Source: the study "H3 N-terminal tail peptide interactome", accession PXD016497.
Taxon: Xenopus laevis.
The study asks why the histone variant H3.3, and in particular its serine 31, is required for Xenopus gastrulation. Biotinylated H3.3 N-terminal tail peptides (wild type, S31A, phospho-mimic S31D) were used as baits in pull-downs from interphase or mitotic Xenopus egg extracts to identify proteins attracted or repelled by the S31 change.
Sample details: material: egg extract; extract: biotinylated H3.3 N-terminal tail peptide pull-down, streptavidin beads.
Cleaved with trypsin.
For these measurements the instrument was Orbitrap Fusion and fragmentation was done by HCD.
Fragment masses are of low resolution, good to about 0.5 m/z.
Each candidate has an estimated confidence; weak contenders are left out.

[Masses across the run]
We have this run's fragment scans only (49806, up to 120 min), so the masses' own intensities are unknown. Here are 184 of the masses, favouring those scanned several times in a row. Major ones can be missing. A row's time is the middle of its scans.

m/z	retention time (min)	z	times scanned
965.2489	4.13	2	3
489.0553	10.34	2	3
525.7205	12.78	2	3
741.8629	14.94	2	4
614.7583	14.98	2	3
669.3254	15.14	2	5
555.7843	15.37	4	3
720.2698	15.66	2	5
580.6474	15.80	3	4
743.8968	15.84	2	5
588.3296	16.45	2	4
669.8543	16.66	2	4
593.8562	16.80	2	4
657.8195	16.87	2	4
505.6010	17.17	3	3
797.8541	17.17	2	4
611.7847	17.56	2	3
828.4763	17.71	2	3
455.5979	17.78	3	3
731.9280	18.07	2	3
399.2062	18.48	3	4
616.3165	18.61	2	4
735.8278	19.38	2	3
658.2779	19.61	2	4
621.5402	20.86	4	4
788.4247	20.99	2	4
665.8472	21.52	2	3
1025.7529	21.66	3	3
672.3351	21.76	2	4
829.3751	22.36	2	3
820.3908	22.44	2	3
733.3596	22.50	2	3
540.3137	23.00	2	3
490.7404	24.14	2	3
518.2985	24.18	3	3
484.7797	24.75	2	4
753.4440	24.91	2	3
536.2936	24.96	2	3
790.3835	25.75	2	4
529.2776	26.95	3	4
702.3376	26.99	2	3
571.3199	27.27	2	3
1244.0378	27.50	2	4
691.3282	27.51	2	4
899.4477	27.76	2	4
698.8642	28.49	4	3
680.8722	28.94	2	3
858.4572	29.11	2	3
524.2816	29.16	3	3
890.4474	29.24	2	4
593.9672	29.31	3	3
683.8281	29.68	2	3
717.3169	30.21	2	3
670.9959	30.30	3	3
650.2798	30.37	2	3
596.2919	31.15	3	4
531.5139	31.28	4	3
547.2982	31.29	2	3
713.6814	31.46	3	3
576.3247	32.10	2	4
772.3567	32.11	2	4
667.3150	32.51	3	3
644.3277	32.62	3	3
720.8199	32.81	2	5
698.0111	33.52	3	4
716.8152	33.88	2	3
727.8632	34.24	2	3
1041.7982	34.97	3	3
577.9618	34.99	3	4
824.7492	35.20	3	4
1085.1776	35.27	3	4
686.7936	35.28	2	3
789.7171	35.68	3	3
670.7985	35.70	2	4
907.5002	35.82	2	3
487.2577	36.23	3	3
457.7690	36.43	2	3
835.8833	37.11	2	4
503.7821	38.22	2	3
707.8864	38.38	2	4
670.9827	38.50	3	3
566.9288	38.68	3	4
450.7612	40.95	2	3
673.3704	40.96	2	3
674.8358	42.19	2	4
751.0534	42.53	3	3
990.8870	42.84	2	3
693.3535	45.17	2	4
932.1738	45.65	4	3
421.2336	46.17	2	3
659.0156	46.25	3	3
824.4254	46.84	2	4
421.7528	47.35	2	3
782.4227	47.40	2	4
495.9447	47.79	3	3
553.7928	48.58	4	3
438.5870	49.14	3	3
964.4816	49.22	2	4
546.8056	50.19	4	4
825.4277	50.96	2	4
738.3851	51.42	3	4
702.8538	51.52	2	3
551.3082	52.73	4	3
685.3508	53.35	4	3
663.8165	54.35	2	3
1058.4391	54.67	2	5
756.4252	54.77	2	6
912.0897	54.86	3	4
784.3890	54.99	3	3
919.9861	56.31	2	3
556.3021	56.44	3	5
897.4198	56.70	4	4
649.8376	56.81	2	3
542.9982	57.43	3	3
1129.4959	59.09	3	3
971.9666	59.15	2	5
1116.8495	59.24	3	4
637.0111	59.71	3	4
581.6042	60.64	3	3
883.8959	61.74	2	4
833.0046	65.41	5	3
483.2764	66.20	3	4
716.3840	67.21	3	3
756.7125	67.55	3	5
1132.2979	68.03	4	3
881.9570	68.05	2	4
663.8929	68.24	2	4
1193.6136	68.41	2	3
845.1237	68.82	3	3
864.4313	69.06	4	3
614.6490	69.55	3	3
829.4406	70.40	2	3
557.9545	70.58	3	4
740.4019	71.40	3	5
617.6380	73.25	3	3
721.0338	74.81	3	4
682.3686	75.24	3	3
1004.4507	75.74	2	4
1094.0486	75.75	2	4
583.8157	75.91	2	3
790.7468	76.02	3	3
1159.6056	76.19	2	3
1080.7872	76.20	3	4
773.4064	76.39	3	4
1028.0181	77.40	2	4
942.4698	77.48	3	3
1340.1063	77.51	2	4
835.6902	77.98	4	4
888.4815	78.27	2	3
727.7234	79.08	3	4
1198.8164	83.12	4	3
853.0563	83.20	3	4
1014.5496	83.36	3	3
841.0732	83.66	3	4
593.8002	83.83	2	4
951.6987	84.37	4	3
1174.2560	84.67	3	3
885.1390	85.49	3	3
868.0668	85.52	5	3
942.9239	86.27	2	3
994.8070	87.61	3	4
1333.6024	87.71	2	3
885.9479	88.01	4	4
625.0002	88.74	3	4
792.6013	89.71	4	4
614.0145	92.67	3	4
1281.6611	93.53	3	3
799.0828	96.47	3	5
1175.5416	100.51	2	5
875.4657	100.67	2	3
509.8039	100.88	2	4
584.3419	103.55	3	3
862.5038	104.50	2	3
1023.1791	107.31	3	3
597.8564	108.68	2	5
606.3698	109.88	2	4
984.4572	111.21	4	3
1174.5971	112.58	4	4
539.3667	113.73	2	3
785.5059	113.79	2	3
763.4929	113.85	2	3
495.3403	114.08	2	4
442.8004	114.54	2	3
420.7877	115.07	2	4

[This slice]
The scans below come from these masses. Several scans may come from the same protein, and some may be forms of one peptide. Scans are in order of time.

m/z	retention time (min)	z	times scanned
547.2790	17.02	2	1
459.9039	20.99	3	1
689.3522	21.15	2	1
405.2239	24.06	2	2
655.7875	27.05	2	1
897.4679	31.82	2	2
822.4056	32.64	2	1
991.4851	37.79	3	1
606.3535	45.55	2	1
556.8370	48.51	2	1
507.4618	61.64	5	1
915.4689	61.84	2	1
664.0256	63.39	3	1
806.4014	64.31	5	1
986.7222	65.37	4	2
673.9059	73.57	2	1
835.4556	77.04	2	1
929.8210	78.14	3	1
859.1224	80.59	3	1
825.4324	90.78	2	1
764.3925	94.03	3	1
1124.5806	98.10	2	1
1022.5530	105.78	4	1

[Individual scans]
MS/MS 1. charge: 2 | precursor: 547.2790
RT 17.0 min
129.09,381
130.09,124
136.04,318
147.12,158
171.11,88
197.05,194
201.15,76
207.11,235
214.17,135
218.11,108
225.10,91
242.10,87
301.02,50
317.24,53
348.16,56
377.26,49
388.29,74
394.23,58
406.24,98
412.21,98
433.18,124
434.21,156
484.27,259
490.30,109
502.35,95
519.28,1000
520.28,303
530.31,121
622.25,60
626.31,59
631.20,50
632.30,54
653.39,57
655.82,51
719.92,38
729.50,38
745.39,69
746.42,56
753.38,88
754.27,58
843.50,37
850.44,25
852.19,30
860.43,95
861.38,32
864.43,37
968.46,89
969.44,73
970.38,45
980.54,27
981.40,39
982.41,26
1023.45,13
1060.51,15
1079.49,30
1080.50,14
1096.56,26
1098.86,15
Likeliest peptide: none found

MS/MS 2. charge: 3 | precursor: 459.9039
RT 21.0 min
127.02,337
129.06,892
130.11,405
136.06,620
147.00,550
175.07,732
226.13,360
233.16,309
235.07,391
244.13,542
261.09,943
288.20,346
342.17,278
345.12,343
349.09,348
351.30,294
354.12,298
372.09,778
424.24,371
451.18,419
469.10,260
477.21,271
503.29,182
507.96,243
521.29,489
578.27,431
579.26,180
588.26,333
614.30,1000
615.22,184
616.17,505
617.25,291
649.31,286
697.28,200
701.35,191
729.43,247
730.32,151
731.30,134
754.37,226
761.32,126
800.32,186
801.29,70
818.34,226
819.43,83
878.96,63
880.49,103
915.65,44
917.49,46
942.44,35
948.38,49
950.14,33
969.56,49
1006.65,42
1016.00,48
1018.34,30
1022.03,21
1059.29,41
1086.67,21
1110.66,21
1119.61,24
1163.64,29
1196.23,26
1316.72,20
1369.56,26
Likeliest peptide: AYHPFIAGPYNK
Certainty: 99%
Protein: Vigilin (hdlbp.L, A0A1L8GAR0)
Interpreted peaks: y(1)-H2O = 129.06 | Imm-Y = 136.06 | y(1) = 147.00 | b(2) = 235.07 | y(2)-NH3 = 244.13 | y(2) = 261.09 | b(3)-H2O = 354.12 | b(3) = 372.09 | y(3) = 424.24 | b(4)-H2O = 451.18 | b(4) = 469.10 | y(4)-H2O = 503.29 | y(4) = 521.29 | y(5) = 578.27 | y(5) M+1 = 579.26 | a(5) = 588.26 | b(5) or b(11)^2+ = 616.17 | y(6) = 649.31 | a(6) = 701.35 | b(6) = 729.43 | b(6) M+1 = 730.32 | b(7) = 800.32 | b(7) M+1 = 801.29 | y(9) = 1006.65

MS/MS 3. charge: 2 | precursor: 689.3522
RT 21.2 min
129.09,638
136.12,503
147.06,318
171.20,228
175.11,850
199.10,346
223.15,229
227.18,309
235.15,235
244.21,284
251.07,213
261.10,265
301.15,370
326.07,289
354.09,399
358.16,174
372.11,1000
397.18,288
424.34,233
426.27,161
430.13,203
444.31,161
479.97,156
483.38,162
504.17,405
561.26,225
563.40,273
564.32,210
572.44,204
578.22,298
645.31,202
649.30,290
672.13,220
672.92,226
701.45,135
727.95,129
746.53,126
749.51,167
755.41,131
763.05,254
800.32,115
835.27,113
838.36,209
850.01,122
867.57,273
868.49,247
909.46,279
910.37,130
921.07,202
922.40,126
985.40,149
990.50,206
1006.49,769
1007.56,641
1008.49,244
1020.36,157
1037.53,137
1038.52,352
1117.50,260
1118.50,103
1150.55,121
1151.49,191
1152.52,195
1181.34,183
The same neutral mass as scan 2, in a different charge state and at about the same time. Recurring here: that scan's b(2), b(3), b(7), y(1), y(2), y(5), y(6) and y(9).
Likeliest peptide: AYHPFIAGPYNK
Certainty: 99%
Protein: Vigilin (hdlbp.L, A0A1L8GAR0)
Interpreted peaks: y(1)-H2O = 129.09 | Imm-Y = 136.12 | y(1) = 147.06 | b(2) = 235.15 | y(2) = 261.10 | b(3)-H2O = 354.09 | b(3) = 372.11 | y(4)-NH3 or y(9)^2+ = 504.17 | y(5)-NH3 = 561.26 | y(10)^2+ = 572.44 | y(5) = 578.22 | y(6) = 649.30 | b(7) = 800.32 | y(8) = 909.46 | y(8) M+1 = 910.37 | y(9) = 1006.49 | b(10) = 1117.50 | b(10) M+1 = 1118.50

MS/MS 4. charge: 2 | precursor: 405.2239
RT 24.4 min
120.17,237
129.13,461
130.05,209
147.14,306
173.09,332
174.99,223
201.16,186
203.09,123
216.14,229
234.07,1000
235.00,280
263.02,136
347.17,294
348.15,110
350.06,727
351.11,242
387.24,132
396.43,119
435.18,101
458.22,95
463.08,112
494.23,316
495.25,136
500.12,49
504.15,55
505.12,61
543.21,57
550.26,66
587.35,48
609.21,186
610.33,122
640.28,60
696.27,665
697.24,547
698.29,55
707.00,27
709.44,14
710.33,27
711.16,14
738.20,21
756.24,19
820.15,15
Likeliest peptide: ISDFISK
Certainty: 95%
Also possible: LSDFISK [5%]
These differ only by I and L, which have the same mass.
Protein: PRA1 family protein (arl6ip5.L, A0A8J0UYX4)
Interpreted peaks for the first candidate: Imm-F = 120.17 | y(1)-H2O = 129.13 | y(1) = 147.14 | a(2) = 173.09 | b(2) = 201.16 | y(2)-H2O = 216.14 | y(2) = 234.07 | y(3) = 347.17 | p-H2O^2+ = 396.43 | a(4) = 435.18 | b(4) = 463.08 | y(4) = 494.23 | y(4) M+1 = 495.25 | y(5) = 609.21 | y(6) = 696.27

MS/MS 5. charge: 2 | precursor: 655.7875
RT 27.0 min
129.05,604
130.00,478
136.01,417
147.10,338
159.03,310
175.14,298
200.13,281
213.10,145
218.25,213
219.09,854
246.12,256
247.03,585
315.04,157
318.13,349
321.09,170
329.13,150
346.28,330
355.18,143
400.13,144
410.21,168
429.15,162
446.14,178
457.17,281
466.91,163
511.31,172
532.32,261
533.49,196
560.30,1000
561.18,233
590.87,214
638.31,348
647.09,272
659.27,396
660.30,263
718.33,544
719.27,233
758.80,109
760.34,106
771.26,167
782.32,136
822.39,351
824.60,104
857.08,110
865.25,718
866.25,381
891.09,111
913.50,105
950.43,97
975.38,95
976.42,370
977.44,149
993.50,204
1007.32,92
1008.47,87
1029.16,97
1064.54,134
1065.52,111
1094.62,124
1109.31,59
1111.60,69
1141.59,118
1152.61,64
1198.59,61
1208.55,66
Likeliest peptide: DMAQFGEGEQAK
Certainty: 99%
Protein: Vigilin (hdlbp.L, A0A1L8GAR0)
Interpreted peaks: y(1)-H2O = 129.05 | y(1) = 147.10 | y(2)-H2O = 200.13 | y(2) = 218.25 | a(2) = 219.09 | b(2) = 247.03 | b(3) = 318.13 | y(3)-NH3 = 329.13 | y(3) = 346.28 | b(4)-NH3 = 429.15 | b(4) = 446.14 | y(4)-H2O = 457.17 | y(5) = 532.32 | y(7) = 718.33 | y(7) M+1 = 719.27 | y(8) = 865.25 | y(8) M+1 = 866.25 | y(9)-NH3 = 976.42 | y(9)-NH3 M+1 = 977.44 | y(9) = 993.50 | y(10) = 1064.54 | y(10) M+1 = 1065.52

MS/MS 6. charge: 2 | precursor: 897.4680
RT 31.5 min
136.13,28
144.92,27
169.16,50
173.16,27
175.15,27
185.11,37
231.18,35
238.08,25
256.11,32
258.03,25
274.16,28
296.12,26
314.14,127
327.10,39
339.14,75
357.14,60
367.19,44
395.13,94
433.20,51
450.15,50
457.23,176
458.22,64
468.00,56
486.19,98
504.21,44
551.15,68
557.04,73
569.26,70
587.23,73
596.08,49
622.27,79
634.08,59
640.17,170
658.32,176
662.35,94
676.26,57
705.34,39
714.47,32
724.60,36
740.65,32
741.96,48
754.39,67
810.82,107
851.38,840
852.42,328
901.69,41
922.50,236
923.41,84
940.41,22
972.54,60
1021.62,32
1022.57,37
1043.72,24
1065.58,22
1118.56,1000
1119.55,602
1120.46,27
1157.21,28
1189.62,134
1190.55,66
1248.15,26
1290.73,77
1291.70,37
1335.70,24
Likeliest peptide: TATTETAPVAPPAEPAAAK
Certainty: 99%
Protein: Histone H1B (P06893)
Interpreted peaks: b(2) = 173.16 | b(3)-H2O = 256.11 | b(3) = 274.16 | b(4)-H2O = 357.14 | y(5) = 457.23 | y(5) M+1 = 458.22 | b(5)-H2O = 486.19 | b(5) = 504.21 | y(6)-NH3 = 569.26 | b(6)-H2O = 587.23 | y(7)-NH3 = 640.17 | b(7)-H2O = 658.32 | b(7) = 676.26 | y(8) = 754.39 | y(9) = 851.38 | y(9) M+1 = 852.42 | y(10) = 922.50 | y(10) M+1 = 923.41 | y(11) = 1021.62 | b(11)-H2O = 1022.57 | y(12) = 1118.56 | y(12) M+1 = 1119.55 | y(13) = 1189.62 | y(14) = 1290.73 | y(14) M+1 = 1291.70

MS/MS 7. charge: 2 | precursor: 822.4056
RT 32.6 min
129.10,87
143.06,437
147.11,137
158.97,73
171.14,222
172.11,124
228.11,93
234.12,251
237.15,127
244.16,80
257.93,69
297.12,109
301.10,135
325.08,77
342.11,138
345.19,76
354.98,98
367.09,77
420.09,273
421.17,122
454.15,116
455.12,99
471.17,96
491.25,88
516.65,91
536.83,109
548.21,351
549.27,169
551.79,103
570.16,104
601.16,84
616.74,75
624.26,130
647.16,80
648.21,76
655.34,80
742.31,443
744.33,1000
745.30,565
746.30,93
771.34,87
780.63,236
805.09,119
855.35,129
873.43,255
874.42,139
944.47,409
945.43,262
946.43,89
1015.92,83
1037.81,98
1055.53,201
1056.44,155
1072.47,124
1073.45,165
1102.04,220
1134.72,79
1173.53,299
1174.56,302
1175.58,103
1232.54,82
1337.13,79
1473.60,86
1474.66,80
Likeliest peptide: AVGNETQAEPVGAWSK
Certainty: 99%
Protein: Vigilin (hdlbp.L, A0A1L8GAR0)
Interpreted peaks: y(1)-H2O = 129.10 | a(2) = 143.06 | y(1) = 147.11 | Imm-W = 158.97 | b(2) = 171.14 | b(3) = 228.11 | y(2) = 234.12 | b(4)-NH3 = 325.08 | b(4) = 342.11 | y(3) = 420.09 | b(5)-NH3 = 454.15 | b(5) = 471.17 | y(4) = 491.25 | y(10)^2+ = 536.83 | y(5) = 548.21 | y(5) M+1 = 549.27 | y(6) = 647.16 | y(7) = 744.33 | y(7) M+1 = 745.30 | b(8) = 771.34 | y(8)-H2O = 855.35 | y(8) = 873.43 | y(8) M+1 = 874.42 | y(9) = 944.47 | y(9) M+1 = 945.43 | y(10)-NH3 = 1055.53 | y(10)-NH3 M+1 = 1056.44 | y(10) = 1072.47 | y(11) = 1173.53 | y(14) = 1473.60 | y(14) M+1 = 1474.66

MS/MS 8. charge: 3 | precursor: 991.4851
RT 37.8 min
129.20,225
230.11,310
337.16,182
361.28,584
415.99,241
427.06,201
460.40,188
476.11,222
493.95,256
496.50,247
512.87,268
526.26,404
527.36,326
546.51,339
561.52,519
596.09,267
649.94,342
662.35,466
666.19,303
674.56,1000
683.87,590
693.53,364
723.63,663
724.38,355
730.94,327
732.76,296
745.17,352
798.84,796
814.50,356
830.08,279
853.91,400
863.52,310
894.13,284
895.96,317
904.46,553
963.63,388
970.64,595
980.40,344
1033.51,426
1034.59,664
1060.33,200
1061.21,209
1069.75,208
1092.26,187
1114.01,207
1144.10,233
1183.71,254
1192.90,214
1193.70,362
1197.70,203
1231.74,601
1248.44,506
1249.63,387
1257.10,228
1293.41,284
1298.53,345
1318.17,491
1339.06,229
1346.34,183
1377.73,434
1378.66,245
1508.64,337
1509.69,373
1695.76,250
Likeliest peptide: LQRKPSTAS(+79.97)ASASVMESQENQTSILTK
Certainty: 35%
Also possible: LQRKPST(+79.97)ASASASVMESQENQTSILTK [15%]; LQRKPSTASASAS(+79.97)VMESQENQTSILTK [15%]; LQRKPSTASAS(+79.97)ASVMESQENQTSILTK [10%]
The site of the modification is ambiguous.
Protein: Chromosome-associated kinesin KIF4 (kif4, Q91784), if the peptide is right
Interpreted peaks for the first candidate: y(1)-H2O = 129.20 | y(3) = 361.28 | b(9)-H3PO4^2+ = 476.11 | b(4) = 526.26 | y(5) = 561.52 | y(6) = 662.35 | b(14)^2+ = 732.76 | b(15)^2+ = 798.84 | y(8) = 904.46 | b(18)^2+ = 970.64 | y(9) = 1033.51 | b(20)^2+ = 1092.26 | b(22)-H2O^2+ = 1197.70 | y(11) = 1248.44 | y(11) M+1 = 1249.63 | y(12) = 1377.73 | y(12) M+1 = 1378.66 | y(13) = 1508.64 | y(13) M+1 = 1509.69

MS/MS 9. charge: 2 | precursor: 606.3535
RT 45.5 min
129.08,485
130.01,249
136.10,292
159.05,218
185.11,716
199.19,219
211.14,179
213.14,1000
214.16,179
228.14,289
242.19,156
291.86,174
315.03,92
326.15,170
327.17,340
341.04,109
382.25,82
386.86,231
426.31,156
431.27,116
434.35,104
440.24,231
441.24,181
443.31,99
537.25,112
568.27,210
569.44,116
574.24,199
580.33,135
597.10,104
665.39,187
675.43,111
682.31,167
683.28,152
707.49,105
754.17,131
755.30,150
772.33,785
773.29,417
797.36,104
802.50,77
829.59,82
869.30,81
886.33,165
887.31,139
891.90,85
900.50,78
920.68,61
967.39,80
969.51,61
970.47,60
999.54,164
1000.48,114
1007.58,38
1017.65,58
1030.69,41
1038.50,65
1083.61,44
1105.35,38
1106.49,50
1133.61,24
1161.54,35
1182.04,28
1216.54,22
Likeliest peptide: VLLNPTKLQDA
Certainty: 99%
Protein: Anamorsin (ciapin1, Q4V7N8)
Interpreted peaks: a(2) = 185.11 | b(2) = 213.14 | y(3)-H2O = 315.03 | b(3) = 326.15 | y(7)^2+ = 386.86 | b(4) = 440.24 | b(5) = 537.25 | y(5) = 574.24 | p-H2O^2+ = 597.10 | y(6) = 675.43 | y(7)-NH3 = 755.30 | y(7) = 772.33 | y(7) M+1 = 773.29 | y(8) = 886.33 | y(9) = 999.54 | y(9) M+1 = 1000.48 | b(9) = 1007.58

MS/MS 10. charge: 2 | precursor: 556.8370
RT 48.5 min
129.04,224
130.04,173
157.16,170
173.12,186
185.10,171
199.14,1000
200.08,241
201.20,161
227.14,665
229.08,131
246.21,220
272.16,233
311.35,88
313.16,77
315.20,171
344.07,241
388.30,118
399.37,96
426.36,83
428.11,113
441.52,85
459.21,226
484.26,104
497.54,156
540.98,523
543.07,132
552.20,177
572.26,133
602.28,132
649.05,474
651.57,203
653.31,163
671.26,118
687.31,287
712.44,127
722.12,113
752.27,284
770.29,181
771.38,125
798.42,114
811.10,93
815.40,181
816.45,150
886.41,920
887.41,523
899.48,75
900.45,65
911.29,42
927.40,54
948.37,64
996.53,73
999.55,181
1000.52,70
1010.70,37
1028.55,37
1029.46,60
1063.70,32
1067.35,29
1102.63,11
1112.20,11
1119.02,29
Likeliest peptide: ILAQDIAQLK
Certainty: 99%
Protein: Chromosome-associated kinesin KIF4 (kif4, Q91784)
Interpreted peaks: y(1)-H2O = 129.04 | a(2) = 199.14 | b(2) = 227.14 | y(6)^2+ = 344.07 | y(3) = 388.30 | y(4) = 459.21 | y(5) = 572.26 | y(6) = 687.31 | y(7) = 815.40 | y(8) = 886.41 | y(8) M+1 = 887.41 | b(9)-H2O = 948.37 | y(9) = 999.55 | y(9) M+1 = 1000.52

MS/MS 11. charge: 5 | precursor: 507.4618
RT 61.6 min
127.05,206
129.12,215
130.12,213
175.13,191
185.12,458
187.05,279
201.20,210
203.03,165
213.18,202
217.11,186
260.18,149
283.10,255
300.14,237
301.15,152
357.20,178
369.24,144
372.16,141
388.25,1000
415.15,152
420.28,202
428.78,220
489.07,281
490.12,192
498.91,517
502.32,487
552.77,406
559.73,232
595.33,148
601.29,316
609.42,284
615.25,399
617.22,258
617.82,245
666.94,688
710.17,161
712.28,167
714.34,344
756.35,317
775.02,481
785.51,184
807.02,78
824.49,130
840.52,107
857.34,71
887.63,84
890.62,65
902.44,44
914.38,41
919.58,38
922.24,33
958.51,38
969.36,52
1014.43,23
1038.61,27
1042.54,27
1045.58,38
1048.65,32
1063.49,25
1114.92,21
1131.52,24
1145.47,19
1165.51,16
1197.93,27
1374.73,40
Likeliest peptide: IVGDLEQMVSEDITLDHRVHAR
Certainty: 90%
Protein: Vigilin (hdlbp.L, A0A1L8GAR0)
Interpreted peaks: y(1) = 175.13 | a(2) = 185.12 | b(2) = 213.18 | a(4) = 357.20 | y(6)^2+ = 388.25 | y(8)^2+ = 502.32 | y(9)^2+ = 552.77 | b(11)^2+ = 601.29 | b(6)-H2O or y(10)^2+ = 609.42 | y(11)^2+ = 666.94 | y(13)^2+ = 775.02 | y(14)^2+ = 824.49 | y(7) = 890.62

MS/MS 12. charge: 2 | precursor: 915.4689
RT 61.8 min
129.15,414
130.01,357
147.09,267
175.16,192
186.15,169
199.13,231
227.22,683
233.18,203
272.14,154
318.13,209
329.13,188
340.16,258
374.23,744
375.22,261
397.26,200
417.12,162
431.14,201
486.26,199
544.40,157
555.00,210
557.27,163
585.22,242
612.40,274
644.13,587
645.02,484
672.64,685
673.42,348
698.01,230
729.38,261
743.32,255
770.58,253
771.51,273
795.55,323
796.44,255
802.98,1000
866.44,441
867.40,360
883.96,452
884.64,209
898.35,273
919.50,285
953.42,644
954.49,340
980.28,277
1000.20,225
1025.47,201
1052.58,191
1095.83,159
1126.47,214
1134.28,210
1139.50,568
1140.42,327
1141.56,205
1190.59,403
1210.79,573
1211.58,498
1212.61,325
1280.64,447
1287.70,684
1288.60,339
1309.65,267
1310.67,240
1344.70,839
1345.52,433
Likeliest peptide: ANSFTVASVSAPSWLHR
Certainty: 90%
Protein: a variant or close relative of Vigilin (hdlbp.L, A0A1L8GAR0)
Interpreted peaks: y(1) = 175.16 | b(2) = 186.15 | y(14)-H2O^2+ = 770.58 | y(6) = 795.55 | y(7) = 866.44 | y(8) = 953.42 | y(8) M+1 = 954.49 | y(9) = 1052.58 | y(10) = 1139.50 | y(10) M+1 = 1140.42 | y(11) = 1210.79 | y(12) = 1309.65 | y(12) M+1 = 1310.67

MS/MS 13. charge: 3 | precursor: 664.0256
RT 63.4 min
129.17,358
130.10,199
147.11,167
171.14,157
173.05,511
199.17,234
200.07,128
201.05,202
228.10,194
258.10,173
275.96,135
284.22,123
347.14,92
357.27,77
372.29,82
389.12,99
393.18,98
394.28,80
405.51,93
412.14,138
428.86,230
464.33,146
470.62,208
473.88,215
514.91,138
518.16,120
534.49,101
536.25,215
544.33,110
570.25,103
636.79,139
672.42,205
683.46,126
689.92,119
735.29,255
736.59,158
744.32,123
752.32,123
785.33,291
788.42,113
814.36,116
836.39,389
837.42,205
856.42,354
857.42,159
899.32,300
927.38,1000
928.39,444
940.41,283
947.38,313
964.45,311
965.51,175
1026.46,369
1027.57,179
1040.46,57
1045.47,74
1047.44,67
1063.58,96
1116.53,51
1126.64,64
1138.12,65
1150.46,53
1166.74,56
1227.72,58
Likeliest peptide: LSRELGEAAVQTAQFLEK
Certainty: 99%
Protein: Chromosome-associated kinesin KIF4 (kif4, Q91784)
Interpreted peaks: y(1)-H2O = 129.17 | y(1) = 147.11 | a(2) = 173.05 | b(2) = 201.05 | y(2)-H2O = 258.10 | y(2) = 275.96 | b(3) = 357.27 | y(3) = 389.12 | b(7)^2+ = 393.18 | b(8)^2+ = 428.86 | b(9)^2+ = 464.33 | y(4)-H2O = 518.16 | y(4) = 536.25 | y(6) = 735.29 | b(7) = 785.33 | y(7) = 836.39 | y(7) M+1 = 837.42 | b(8) = 856.42 | b(8) M+1 = 857.42 | b(9) = 927.38 | b(9) M+1 = 928.39 | y(8)-NH3 = 947.38 | y(8) = 964.45 | y(8) M+1 = 965.51 | b(10) = 1026.46 | b(10) M+1 = 1027.57 | y(9)-H2O = 1045.47 | y(9) = 1063.58 | y(10)-H2O = 1116.53

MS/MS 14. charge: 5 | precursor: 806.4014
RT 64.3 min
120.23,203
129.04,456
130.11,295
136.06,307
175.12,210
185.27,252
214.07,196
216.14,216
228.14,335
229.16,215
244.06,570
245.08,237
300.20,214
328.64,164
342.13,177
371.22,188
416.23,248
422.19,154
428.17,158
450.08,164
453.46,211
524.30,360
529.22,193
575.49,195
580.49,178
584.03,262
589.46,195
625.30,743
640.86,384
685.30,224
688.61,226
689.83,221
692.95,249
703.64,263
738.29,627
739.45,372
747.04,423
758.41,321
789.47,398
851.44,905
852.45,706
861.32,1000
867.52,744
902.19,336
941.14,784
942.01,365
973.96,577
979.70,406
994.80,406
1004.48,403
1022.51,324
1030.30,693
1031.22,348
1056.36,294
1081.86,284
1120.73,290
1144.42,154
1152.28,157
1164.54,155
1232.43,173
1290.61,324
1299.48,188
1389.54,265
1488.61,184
Likeliest peptide: GAVISQIRSDHDVNIQFPDKNDENQDQIIITGYER
Certainty: 99%
Protein: Vigilin (hdlbp.L, A0A1L8GAR0)
Interpreted peaks: Imm-F = 120.23 | b(2) = 129.04 | Imm-Y = 136.06 | y(1) = 175.12 | b(3) = 228.14 | b(5) = 428.17 | y(4) = 524.30 | y(5) = 625.30 | y(6) = 738.29 | y(6) M+1 = 739.45 | b(14)^2+ = 747.04 | y(7) = 851.44 | b(16)^2+ = 867.52 | b(17)^2+ = 941.14 | b(26)^3+ = 979.70 | b(27)^3+ = 1022.51 | y(28)^3+ = 1120.73 | b(11) = 1164.54 | b(23)^2+ = 1290.61

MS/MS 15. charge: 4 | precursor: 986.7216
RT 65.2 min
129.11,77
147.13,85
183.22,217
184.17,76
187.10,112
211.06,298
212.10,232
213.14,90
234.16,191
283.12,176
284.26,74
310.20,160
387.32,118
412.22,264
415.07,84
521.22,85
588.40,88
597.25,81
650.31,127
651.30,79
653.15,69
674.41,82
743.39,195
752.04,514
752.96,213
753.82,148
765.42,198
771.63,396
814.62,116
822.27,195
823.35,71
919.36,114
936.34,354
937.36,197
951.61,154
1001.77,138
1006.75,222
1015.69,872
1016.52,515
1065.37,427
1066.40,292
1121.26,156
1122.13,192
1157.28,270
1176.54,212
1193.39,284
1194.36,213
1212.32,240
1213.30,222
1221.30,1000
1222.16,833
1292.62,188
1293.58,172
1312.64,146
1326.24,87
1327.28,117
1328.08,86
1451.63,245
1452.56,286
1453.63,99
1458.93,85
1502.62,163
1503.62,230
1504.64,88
Likeliest peptide: EFGVQIKFPDREETPQGAPNAEPLVQENGDEGTESK via the M+1 peak
Certainty: 90%
Protein: a variant or close relative of Vigilin (hdlbp.L, A0A1L8GAR0)
Interpreted peaks: y(1)-H2O = 129.11 | y(1) = 147.13 | y(2) = 234.16 | b(4)-H2O = 415.07 | y(5) = 521.22 | y(11)^2+ = 597.25 | y(6) = 650.31 | b(6) = 674.41 | y(14)^2+ = 752.04 | y(7) = 765.42 | b(21)^3+ = 771.63 | b(22)^3+ = 814.62 | y(8) = 822.27 | y(8) M+1 = 823.35 | y(9)-NH3 = 919.36 | y(9) = 936.34 | y(9) M+1 = 937.36 | b(16)^2+ = 951.61 | b(18)^2+ = 1015.69 | y(10) = 1065.37 | y(10) M+1 = 1066.40 | b(20)^2+ = 1121.26 | y(11) = 1193.39 | y(11) M+1 = 1194.36 | b(22)-H2O^2+ = 1212.32 | b(22)^2+ = 1221.30 | y(12) = 1292.62 | y(12) M+1 = 1293.58 | b(24)^2+ = 1326.24 | y(14) = 1502.62

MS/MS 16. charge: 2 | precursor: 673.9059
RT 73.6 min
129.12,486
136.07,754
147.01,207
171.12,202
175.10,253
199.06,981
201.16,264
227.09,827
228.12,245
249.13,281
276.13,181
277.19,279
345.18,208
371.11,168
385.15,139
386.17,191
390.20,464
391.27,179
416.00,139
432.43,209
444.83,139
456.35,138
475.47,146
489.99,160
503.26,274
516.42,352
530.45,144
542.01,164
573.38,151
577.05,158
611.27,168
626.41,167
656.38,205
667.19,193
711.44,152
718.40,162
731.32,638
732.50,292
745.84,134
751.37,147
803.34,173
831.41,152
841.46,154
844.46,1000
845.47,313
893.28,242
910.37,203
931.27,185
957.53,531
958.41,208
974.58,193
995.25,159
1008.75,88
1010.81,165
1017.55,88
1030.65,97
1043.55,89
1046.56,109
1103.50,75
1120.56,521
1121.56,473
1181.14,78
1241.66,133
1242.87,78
Likeliest peptide: ILYLLSQLQQK
Certainty: 99%
Protein: Chromosome-associated kinesin KIF4 (kif4, Q91784)
Interpreted peaks: y(1)-H2O = 129.12 | Imm-Y = 136.07 | y(1) = 147.01 | a(2) = 199.06 | b(2) = 227.09 | y(3)-H2O = 385.15 | y(3)-NH3 = 386.17 | b(3) = 390.20 | b(4) = 503.26 | y(4) = 516.42 | y(6) = 731.32 | y(6) M+1 = 732.50 | b(7) = 831.41 | y(7) = 844.46 | y(7) M+1 = 845.47 | y(8) = 957.53 | y(8) M+1 = 958.41 | y(9)-NH3 = 1103.50 | y(9) = 1120.56

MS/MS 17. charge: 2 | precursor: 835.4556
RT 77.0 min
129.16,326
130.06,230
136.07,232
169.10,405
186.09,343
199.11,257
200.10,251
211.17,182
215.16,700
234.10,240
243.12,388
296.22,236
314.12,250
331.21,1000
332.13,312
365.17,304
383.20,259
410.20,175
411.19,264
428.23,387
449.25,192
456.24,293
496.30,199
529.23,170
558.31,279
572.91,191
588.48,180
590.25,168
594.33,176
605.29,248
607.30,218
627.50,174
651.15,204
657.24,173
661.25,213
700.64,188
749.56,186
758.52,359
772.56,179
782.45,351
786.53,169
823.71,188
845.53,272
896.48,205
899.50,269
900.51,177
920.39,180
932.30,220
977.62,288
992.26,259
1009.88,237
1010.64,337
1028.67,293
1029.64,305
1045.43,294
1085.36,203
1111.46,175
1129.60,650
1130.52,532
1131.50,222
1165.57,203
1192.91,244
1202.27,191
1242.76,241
Likeliest peptide: ELANITELEVNIPSK
Certainty: 99%
Protein: a variant or close relative of Vigilin (hdlbp.L, A0A1L8GAR0)
Interpreted peaks: y(1)-H2O = 129.16 | a(2) = 215.16 | y(2) = 234.10 | b(2) = 243.12 | b(3)-H2O = 296.22 | b(3) = 314.12 | y(3) = 331.21 | b(4)-H2O = 410.20 | b(4)-NH3 = 411.19 | b(4) = 428.23 | y(5) = 558.31 | y(6) = 657.24 | y(7) = 786.53 | y(8) = 899.50 | y(8) M+1 = 900.51 | y(9) = 1028.67 | y(10) = 1129.60 | y(10) M+1 = 1130.52 | y(11) = 1242.76

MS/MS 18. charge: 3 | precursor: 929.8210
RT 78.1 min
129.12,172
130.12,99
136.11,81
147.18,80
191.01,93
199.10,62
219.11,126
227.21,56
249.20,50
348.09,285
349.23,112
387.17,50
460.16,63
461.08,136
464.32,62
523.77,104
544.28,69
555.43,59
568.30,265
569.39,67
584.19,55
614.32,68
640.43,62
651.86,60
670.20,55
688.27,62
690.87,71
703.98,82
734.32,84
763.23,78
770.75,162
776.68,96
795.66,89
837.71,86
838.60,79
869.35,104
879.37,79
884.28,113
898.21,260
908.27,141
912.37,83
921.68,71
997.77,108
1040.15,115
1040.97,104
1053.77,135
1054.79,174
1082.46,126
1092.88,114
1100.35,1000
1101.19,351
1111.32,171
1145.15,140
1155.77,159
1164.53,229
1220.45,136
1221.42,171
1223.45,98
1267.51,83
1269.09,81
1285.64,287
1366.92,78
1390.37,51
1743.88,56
Likeliest peptide: SMELQPSILREISEEHNLLPQPAR
Certainty: 99%
Protein: DNA polymerase delta subunit 2 (pold2, O93610)
Interpreted peaks: a(2) = 191.01 | b(2) = 219.11 | b(3) = 348.09 | b(7)^2+ = 387.17 | b(4) = 461.08 | y(12)^3+ = 464.32 | y(5) = 568.30 | y(5) M+1 = 569.39 | y(20)^3+ = 776.68 | b(8)-NH3 = 869.35 | y(8) = 908.27 | b(17)^2+ = 997.77 | b(18)^2+ = 1053.77 | y(19)^2+ = 1100.35 | b(10) or y(20)-NH3^2+ = 1155.77 | y(20)^2+ = 1164.53 | y(21)^2+ = 1220.45 | b(21)^2+ = 1223.45 | b(11)-NH3 = 1267.51 | y(11)-H2O or y(22)^2+ = 1285.64

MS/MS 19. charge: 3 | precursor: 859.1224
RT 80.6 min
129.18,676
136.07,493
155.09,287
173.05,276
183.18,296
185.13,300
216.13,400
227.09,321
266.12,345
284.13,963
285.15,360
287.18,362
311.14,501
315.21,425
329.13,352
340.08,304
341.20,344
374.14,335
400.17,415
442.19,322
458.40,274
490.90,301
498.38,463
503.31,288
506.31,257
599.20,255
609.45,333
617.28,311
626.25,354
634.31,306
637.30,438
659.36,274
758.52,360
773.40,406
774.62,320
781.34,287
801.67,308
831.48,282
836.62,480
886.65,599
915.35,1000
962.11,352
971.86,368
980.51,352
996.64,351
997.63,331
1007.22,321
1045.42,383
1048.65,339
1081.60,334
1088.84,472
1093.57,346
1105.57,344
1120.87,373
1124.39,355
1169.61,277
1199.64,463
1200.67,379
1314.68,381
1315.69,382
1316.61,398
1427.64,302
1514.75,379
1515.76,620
Likeliest peptide: LSQAYAISAGVSLDGQQLFQTIHK
Certainty: 99%
Protein: Protein LSM12 (lsm12, Q6GP89)
Interpreted peaks: Imm-Y = 136.07 | a(2) = 173.05 | b(2)-H2O = 183.18 | y(2)-H2O = 266.12 | y(2) = 284.13 | b(3)-H2O = 311.14 | b(3) = 329.13 | b(4) = 400.17 | y(4) = 498.38 | b(6)-NH3 = 617.28 | y(5) = 626.25 | b(6) = 634.31 | y(6) = 773.40 | b(16)^2+ = 781.34 | y(17)^2+ = 915.35 | y(18)^2+ = 971.86 | y(19)^2+ = 1007.22 | y(20)^2+ = 1088.84 | y(21)^2+ = 1124.39 | y(10) = 1199.64 | y(10) M+1 = 1200.67 | y(11) = 1314.68 | y(11) M+1 = 1315.69 | y(12) = 1427.64 | y(13) = 1514.75

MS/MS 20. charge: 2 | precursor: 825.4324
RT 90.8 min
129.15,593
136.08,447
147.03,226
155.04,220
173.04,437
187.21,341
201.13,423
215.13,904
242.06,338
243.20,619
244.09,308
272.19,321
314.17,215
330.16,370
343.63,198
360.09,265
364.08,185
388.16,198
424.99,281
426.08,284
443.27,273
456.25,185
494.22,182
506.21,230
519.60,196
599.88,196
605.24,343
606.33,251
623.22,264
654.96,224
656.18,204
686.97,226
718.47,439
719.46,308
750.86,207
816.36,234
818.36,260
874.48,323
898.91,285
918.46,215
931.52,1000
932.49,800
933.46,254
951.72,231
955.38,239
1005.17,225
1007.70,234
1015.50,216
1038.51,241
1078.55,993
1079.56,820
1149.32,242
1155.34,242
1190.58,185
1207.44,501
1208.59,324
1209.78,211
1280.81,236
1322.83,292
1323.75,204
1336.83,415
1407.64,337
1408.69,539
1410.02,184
Likeliest peptide: EIAEEFGGVIVSFPR
Certainty: 99%
Protein: Vigilin (hdlbp.L, A0A1L8GAR0)
Interpreted peaks: a(2) = 215.13 | b(2) = 243.20 | y(2) = 272.19 | b(3) = 314.17 | b(4) = 443.27 | y(4) = 506.21 | y(5) = 605.24 | y(6) = 718.47 | p-H2O^2+ = 816.36 | y(8) = 874.48 | y(9) = 931.52 | y(10) = 1078.55 | y(10) M+1 = 1079.56 | y(11)-NH3 = 1190.58 | y(11) = 1207.44 | y(11) M+1 = 1208.59 | y(12) = 1336.83 | y(13) = 1407.64

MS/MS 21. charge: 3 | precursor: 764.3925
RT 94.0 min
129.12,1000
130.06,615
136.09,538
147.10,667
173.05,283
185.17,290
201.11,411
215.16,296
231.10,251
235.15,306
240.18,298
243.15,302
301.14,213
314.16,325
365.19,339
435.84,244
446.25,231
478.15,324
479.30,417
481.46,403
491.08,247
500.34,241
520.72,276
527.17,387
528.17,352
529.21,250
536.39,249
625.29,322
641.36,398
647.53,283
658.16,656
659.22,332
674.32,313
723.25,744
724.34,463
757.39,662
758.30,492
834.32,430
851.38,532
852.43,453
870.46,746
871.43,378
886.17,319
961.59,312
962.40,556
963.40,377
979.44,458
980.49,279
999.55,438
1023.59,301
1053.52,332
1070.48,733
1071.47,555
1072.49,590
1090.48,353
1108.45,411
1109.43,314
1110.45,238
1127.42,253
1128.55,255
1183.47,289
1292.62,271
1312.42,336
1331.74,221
Likeliest peptide: KTPMSIVLEALEQQDENFAK
Certainty: 99%
Protein: a variant or close relative of PRA1 family protein (arl6ip5.L, A0A8J0UYX4)
Interpreted peaks: y(1)-H2O = 129.12 | y(1) = 147.10 | y(4)^2+ = 240.18 | y(3) = 365.19 | b(8)^2+ = 435.84 | y(4) = 479.30 | b(9)^2+ = 500.34 | y(6) = 723.25 | b(7) = 757.39 | y(7) = 851.38 | b(8) = 870.46 | b(8) M+1 = 871.43 | y(8) = 979.44 | y(8) M+1 = 980.49 | b(9) = 999.55 | b(10) = 1070.48 | b(10) M+1 = 1071.47 | y(9) = 1108.45 | y(9) M+1 = 1109.43 | y(11) = 1292.62

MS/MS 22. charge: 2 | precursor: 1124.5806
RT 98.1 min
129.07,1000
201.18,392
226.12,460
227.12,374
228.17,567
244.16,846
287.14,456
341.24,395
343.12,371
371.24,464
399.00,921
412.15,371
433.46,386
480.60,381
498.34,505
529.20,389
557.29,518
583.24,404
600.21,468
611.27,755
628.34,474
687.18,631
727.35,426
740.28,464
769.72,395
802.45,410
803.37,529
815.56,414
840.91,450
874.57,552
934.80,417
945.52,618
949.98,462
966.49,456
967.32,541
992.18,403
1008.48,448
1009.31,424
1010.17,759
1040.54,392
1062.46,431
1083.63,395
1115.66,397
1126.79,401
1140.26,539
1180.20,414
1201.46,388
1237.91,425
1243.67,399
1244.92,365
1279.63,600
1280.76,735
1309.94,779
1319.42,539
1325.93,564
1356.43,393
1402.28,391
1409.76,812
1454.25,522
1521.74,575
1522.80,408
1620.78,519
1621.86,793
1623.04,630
Likeliest peptide: KTPMGIVLEALEQQEESFAK
Certainty: 90%
Protein: PRA1 family protein (arl6ip5.L, A0A8J0UYX4)
Interpreted peaks: y(1)-H2O = 129.07 | b(6)-NH3 = 611.27 | b(6) = 628.34 | b(7) = 727.35 | y(8) = 966.49 | y(18)^2+ = 1010.17 | b(10) = 1040.54 | p-H2O^2+ = 1115.66 | y(11) = 1279.63 | y(13) = 1521.74 | y(13) M+1 = 1522.80 | y(14) = 1620.78

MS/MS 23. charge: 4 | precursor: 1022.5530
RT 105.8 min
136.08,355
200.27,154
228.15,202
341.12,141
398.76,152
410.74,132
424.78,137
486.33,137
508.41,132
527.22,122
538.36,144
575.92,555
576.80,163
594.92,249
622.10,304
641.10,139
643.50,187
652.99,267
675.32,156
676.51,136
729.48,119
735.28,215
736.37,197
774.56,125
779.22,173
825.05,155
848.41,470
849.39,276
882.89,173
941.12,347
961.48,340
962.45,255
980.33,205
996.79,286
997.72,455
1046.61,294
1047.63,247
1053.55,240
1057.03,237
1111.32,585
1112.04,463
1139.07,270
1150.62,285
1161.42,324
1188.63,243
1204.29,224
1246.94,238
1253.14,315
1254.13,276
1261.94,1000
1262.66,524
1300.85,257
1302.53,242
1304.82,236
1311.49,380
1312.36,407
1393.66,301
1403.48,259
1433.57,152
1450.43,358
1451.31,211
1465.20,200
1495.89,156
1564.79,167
Likeliest peptide: ANHADILLLNLDYVSDVEVINERTQTPPPLASLNITK
Certainty: 90%
Protein: Protein LSM12 (lsm12, Q6GP89)
Interpreted peaks: Imm-Y = 136.08 | b(8)^2+ = 424.78 | y(10)^2+ = 527.22 | b(10)^2+ = 538.36 | y(11)^2+ = 575.92 | b(11)^2+ = 594.92 | b(6) = 622.10 | y(6) = 675.32 | b(7) = 735.28 | b(8) = 848.41 | b(8) M+1 = 849.39 | b(9) = 961.48 | b(9) M+1 = 962.45 | y(19)^2+ = 1046.61 | y(10) = 1053.55 | y(20)^2+ = 1111.32 | y(11) = 1150.62 | b(21)^2+ = 1161.42 | b(11) = 1188.63 | y(23)^2+ = 1261.94 | y(24)^2+ = 1311.49 | y(26)^2+ = 1450.43

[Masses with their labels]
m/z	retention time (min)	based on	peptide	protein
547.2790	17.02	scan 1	not assigned	-
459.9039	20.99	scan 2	AYHPFIAGPYNK	hdlbp.L
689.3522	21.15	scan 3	AYHPFIAGPYNK	hdlbp.L
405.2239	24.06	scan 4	ISDFISK	arl6ip5.L
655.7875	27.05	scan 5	DMAQFGEGEQAK	hdlbp.L
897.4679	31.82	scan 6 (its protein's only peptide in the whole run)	TATTETAPVAPPAEPAAAK	Histone H1B (P06893) (rests on one peptide)
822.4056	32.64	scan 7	AVGNETQAEPVGAWSK	hdlbp.L
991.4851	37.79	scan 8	LQRKPSTAS(+79.97)ASASVMESQENQTSILTK (only a guess)	kif4, if the peptide is right
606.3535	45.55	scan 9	VLLNPTKLQDA	ciapin1
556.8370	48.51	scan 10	ILAQDIAQLK	kif4
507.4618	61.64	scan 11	IVGDLEQMVSEDITLDHRVHAR	hdlbp.L
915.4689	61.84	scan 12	ANSFTVASVSAPSWLHR	a variant or close relative of hdlbp.L
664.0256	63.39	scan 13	LSRELGEAAVQTAQFLEK	kif4
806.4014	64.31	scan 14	GAVISQIRSDHDVNIQFPDKNDENQDQIIITGYER	hdlbp.L
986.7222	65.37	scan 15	EFGVQIKFPDREETPQGAPNAEPLVQENGDEGTESK via the M+1 peak	a variant or close relative of hdlbp.L
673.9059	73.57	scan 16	ILYLLSQLQQK	kif4
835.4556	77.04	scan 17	ELANITELEVNIPSK	a variant or close relative of hdlbp.L
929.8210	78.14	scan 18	SMELQPSILREISEEHNLLPQPAR	pold2
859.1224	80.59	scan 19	LSQAYAISAGVSLDGQQLFQTIHK	lsm12
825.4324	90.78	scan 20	EIAEEFGGVIVSFPR	hdlbp.L
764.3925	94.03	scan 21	KTPMSIVLEALEQQDENFAK	a variant or close relative of arl6ip5.L
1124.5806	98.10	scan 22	KTPMGIVLEALEQQEESFAK	arl6ip5.L
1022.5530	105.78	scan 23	ANHADILLLNLDYVSDVEVINERTQTPPPLASLNITK	lsm12

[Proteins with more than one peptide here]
- Scans 2, 3, 5, 7, 11, 12, 14, 15, 17 and 20: 9 peptides of Vigilin (hdlbp.L, A0A1L8GAR0) or of its close relatives.
- Scans 4, 21 and 22: 3 peptides of PRA1 family protein (arl6ip5.L, A0A8J0UYX4) or of its close relatives.
- Scans 10, 13 and 16: 3 peptides of Chromosome-associated kinesin KIF4 (kif4, Q91784). These scans cover residues 403-420, 776-785 and 933-943 of its 1226 residues. Scan 8 may belong here too.
- Scans 19 and 23: 2 peptides of Protein LSM12 (lsm12, Q6GP89). These scans cover residues 49-85 and 98-121 of its 194 residues.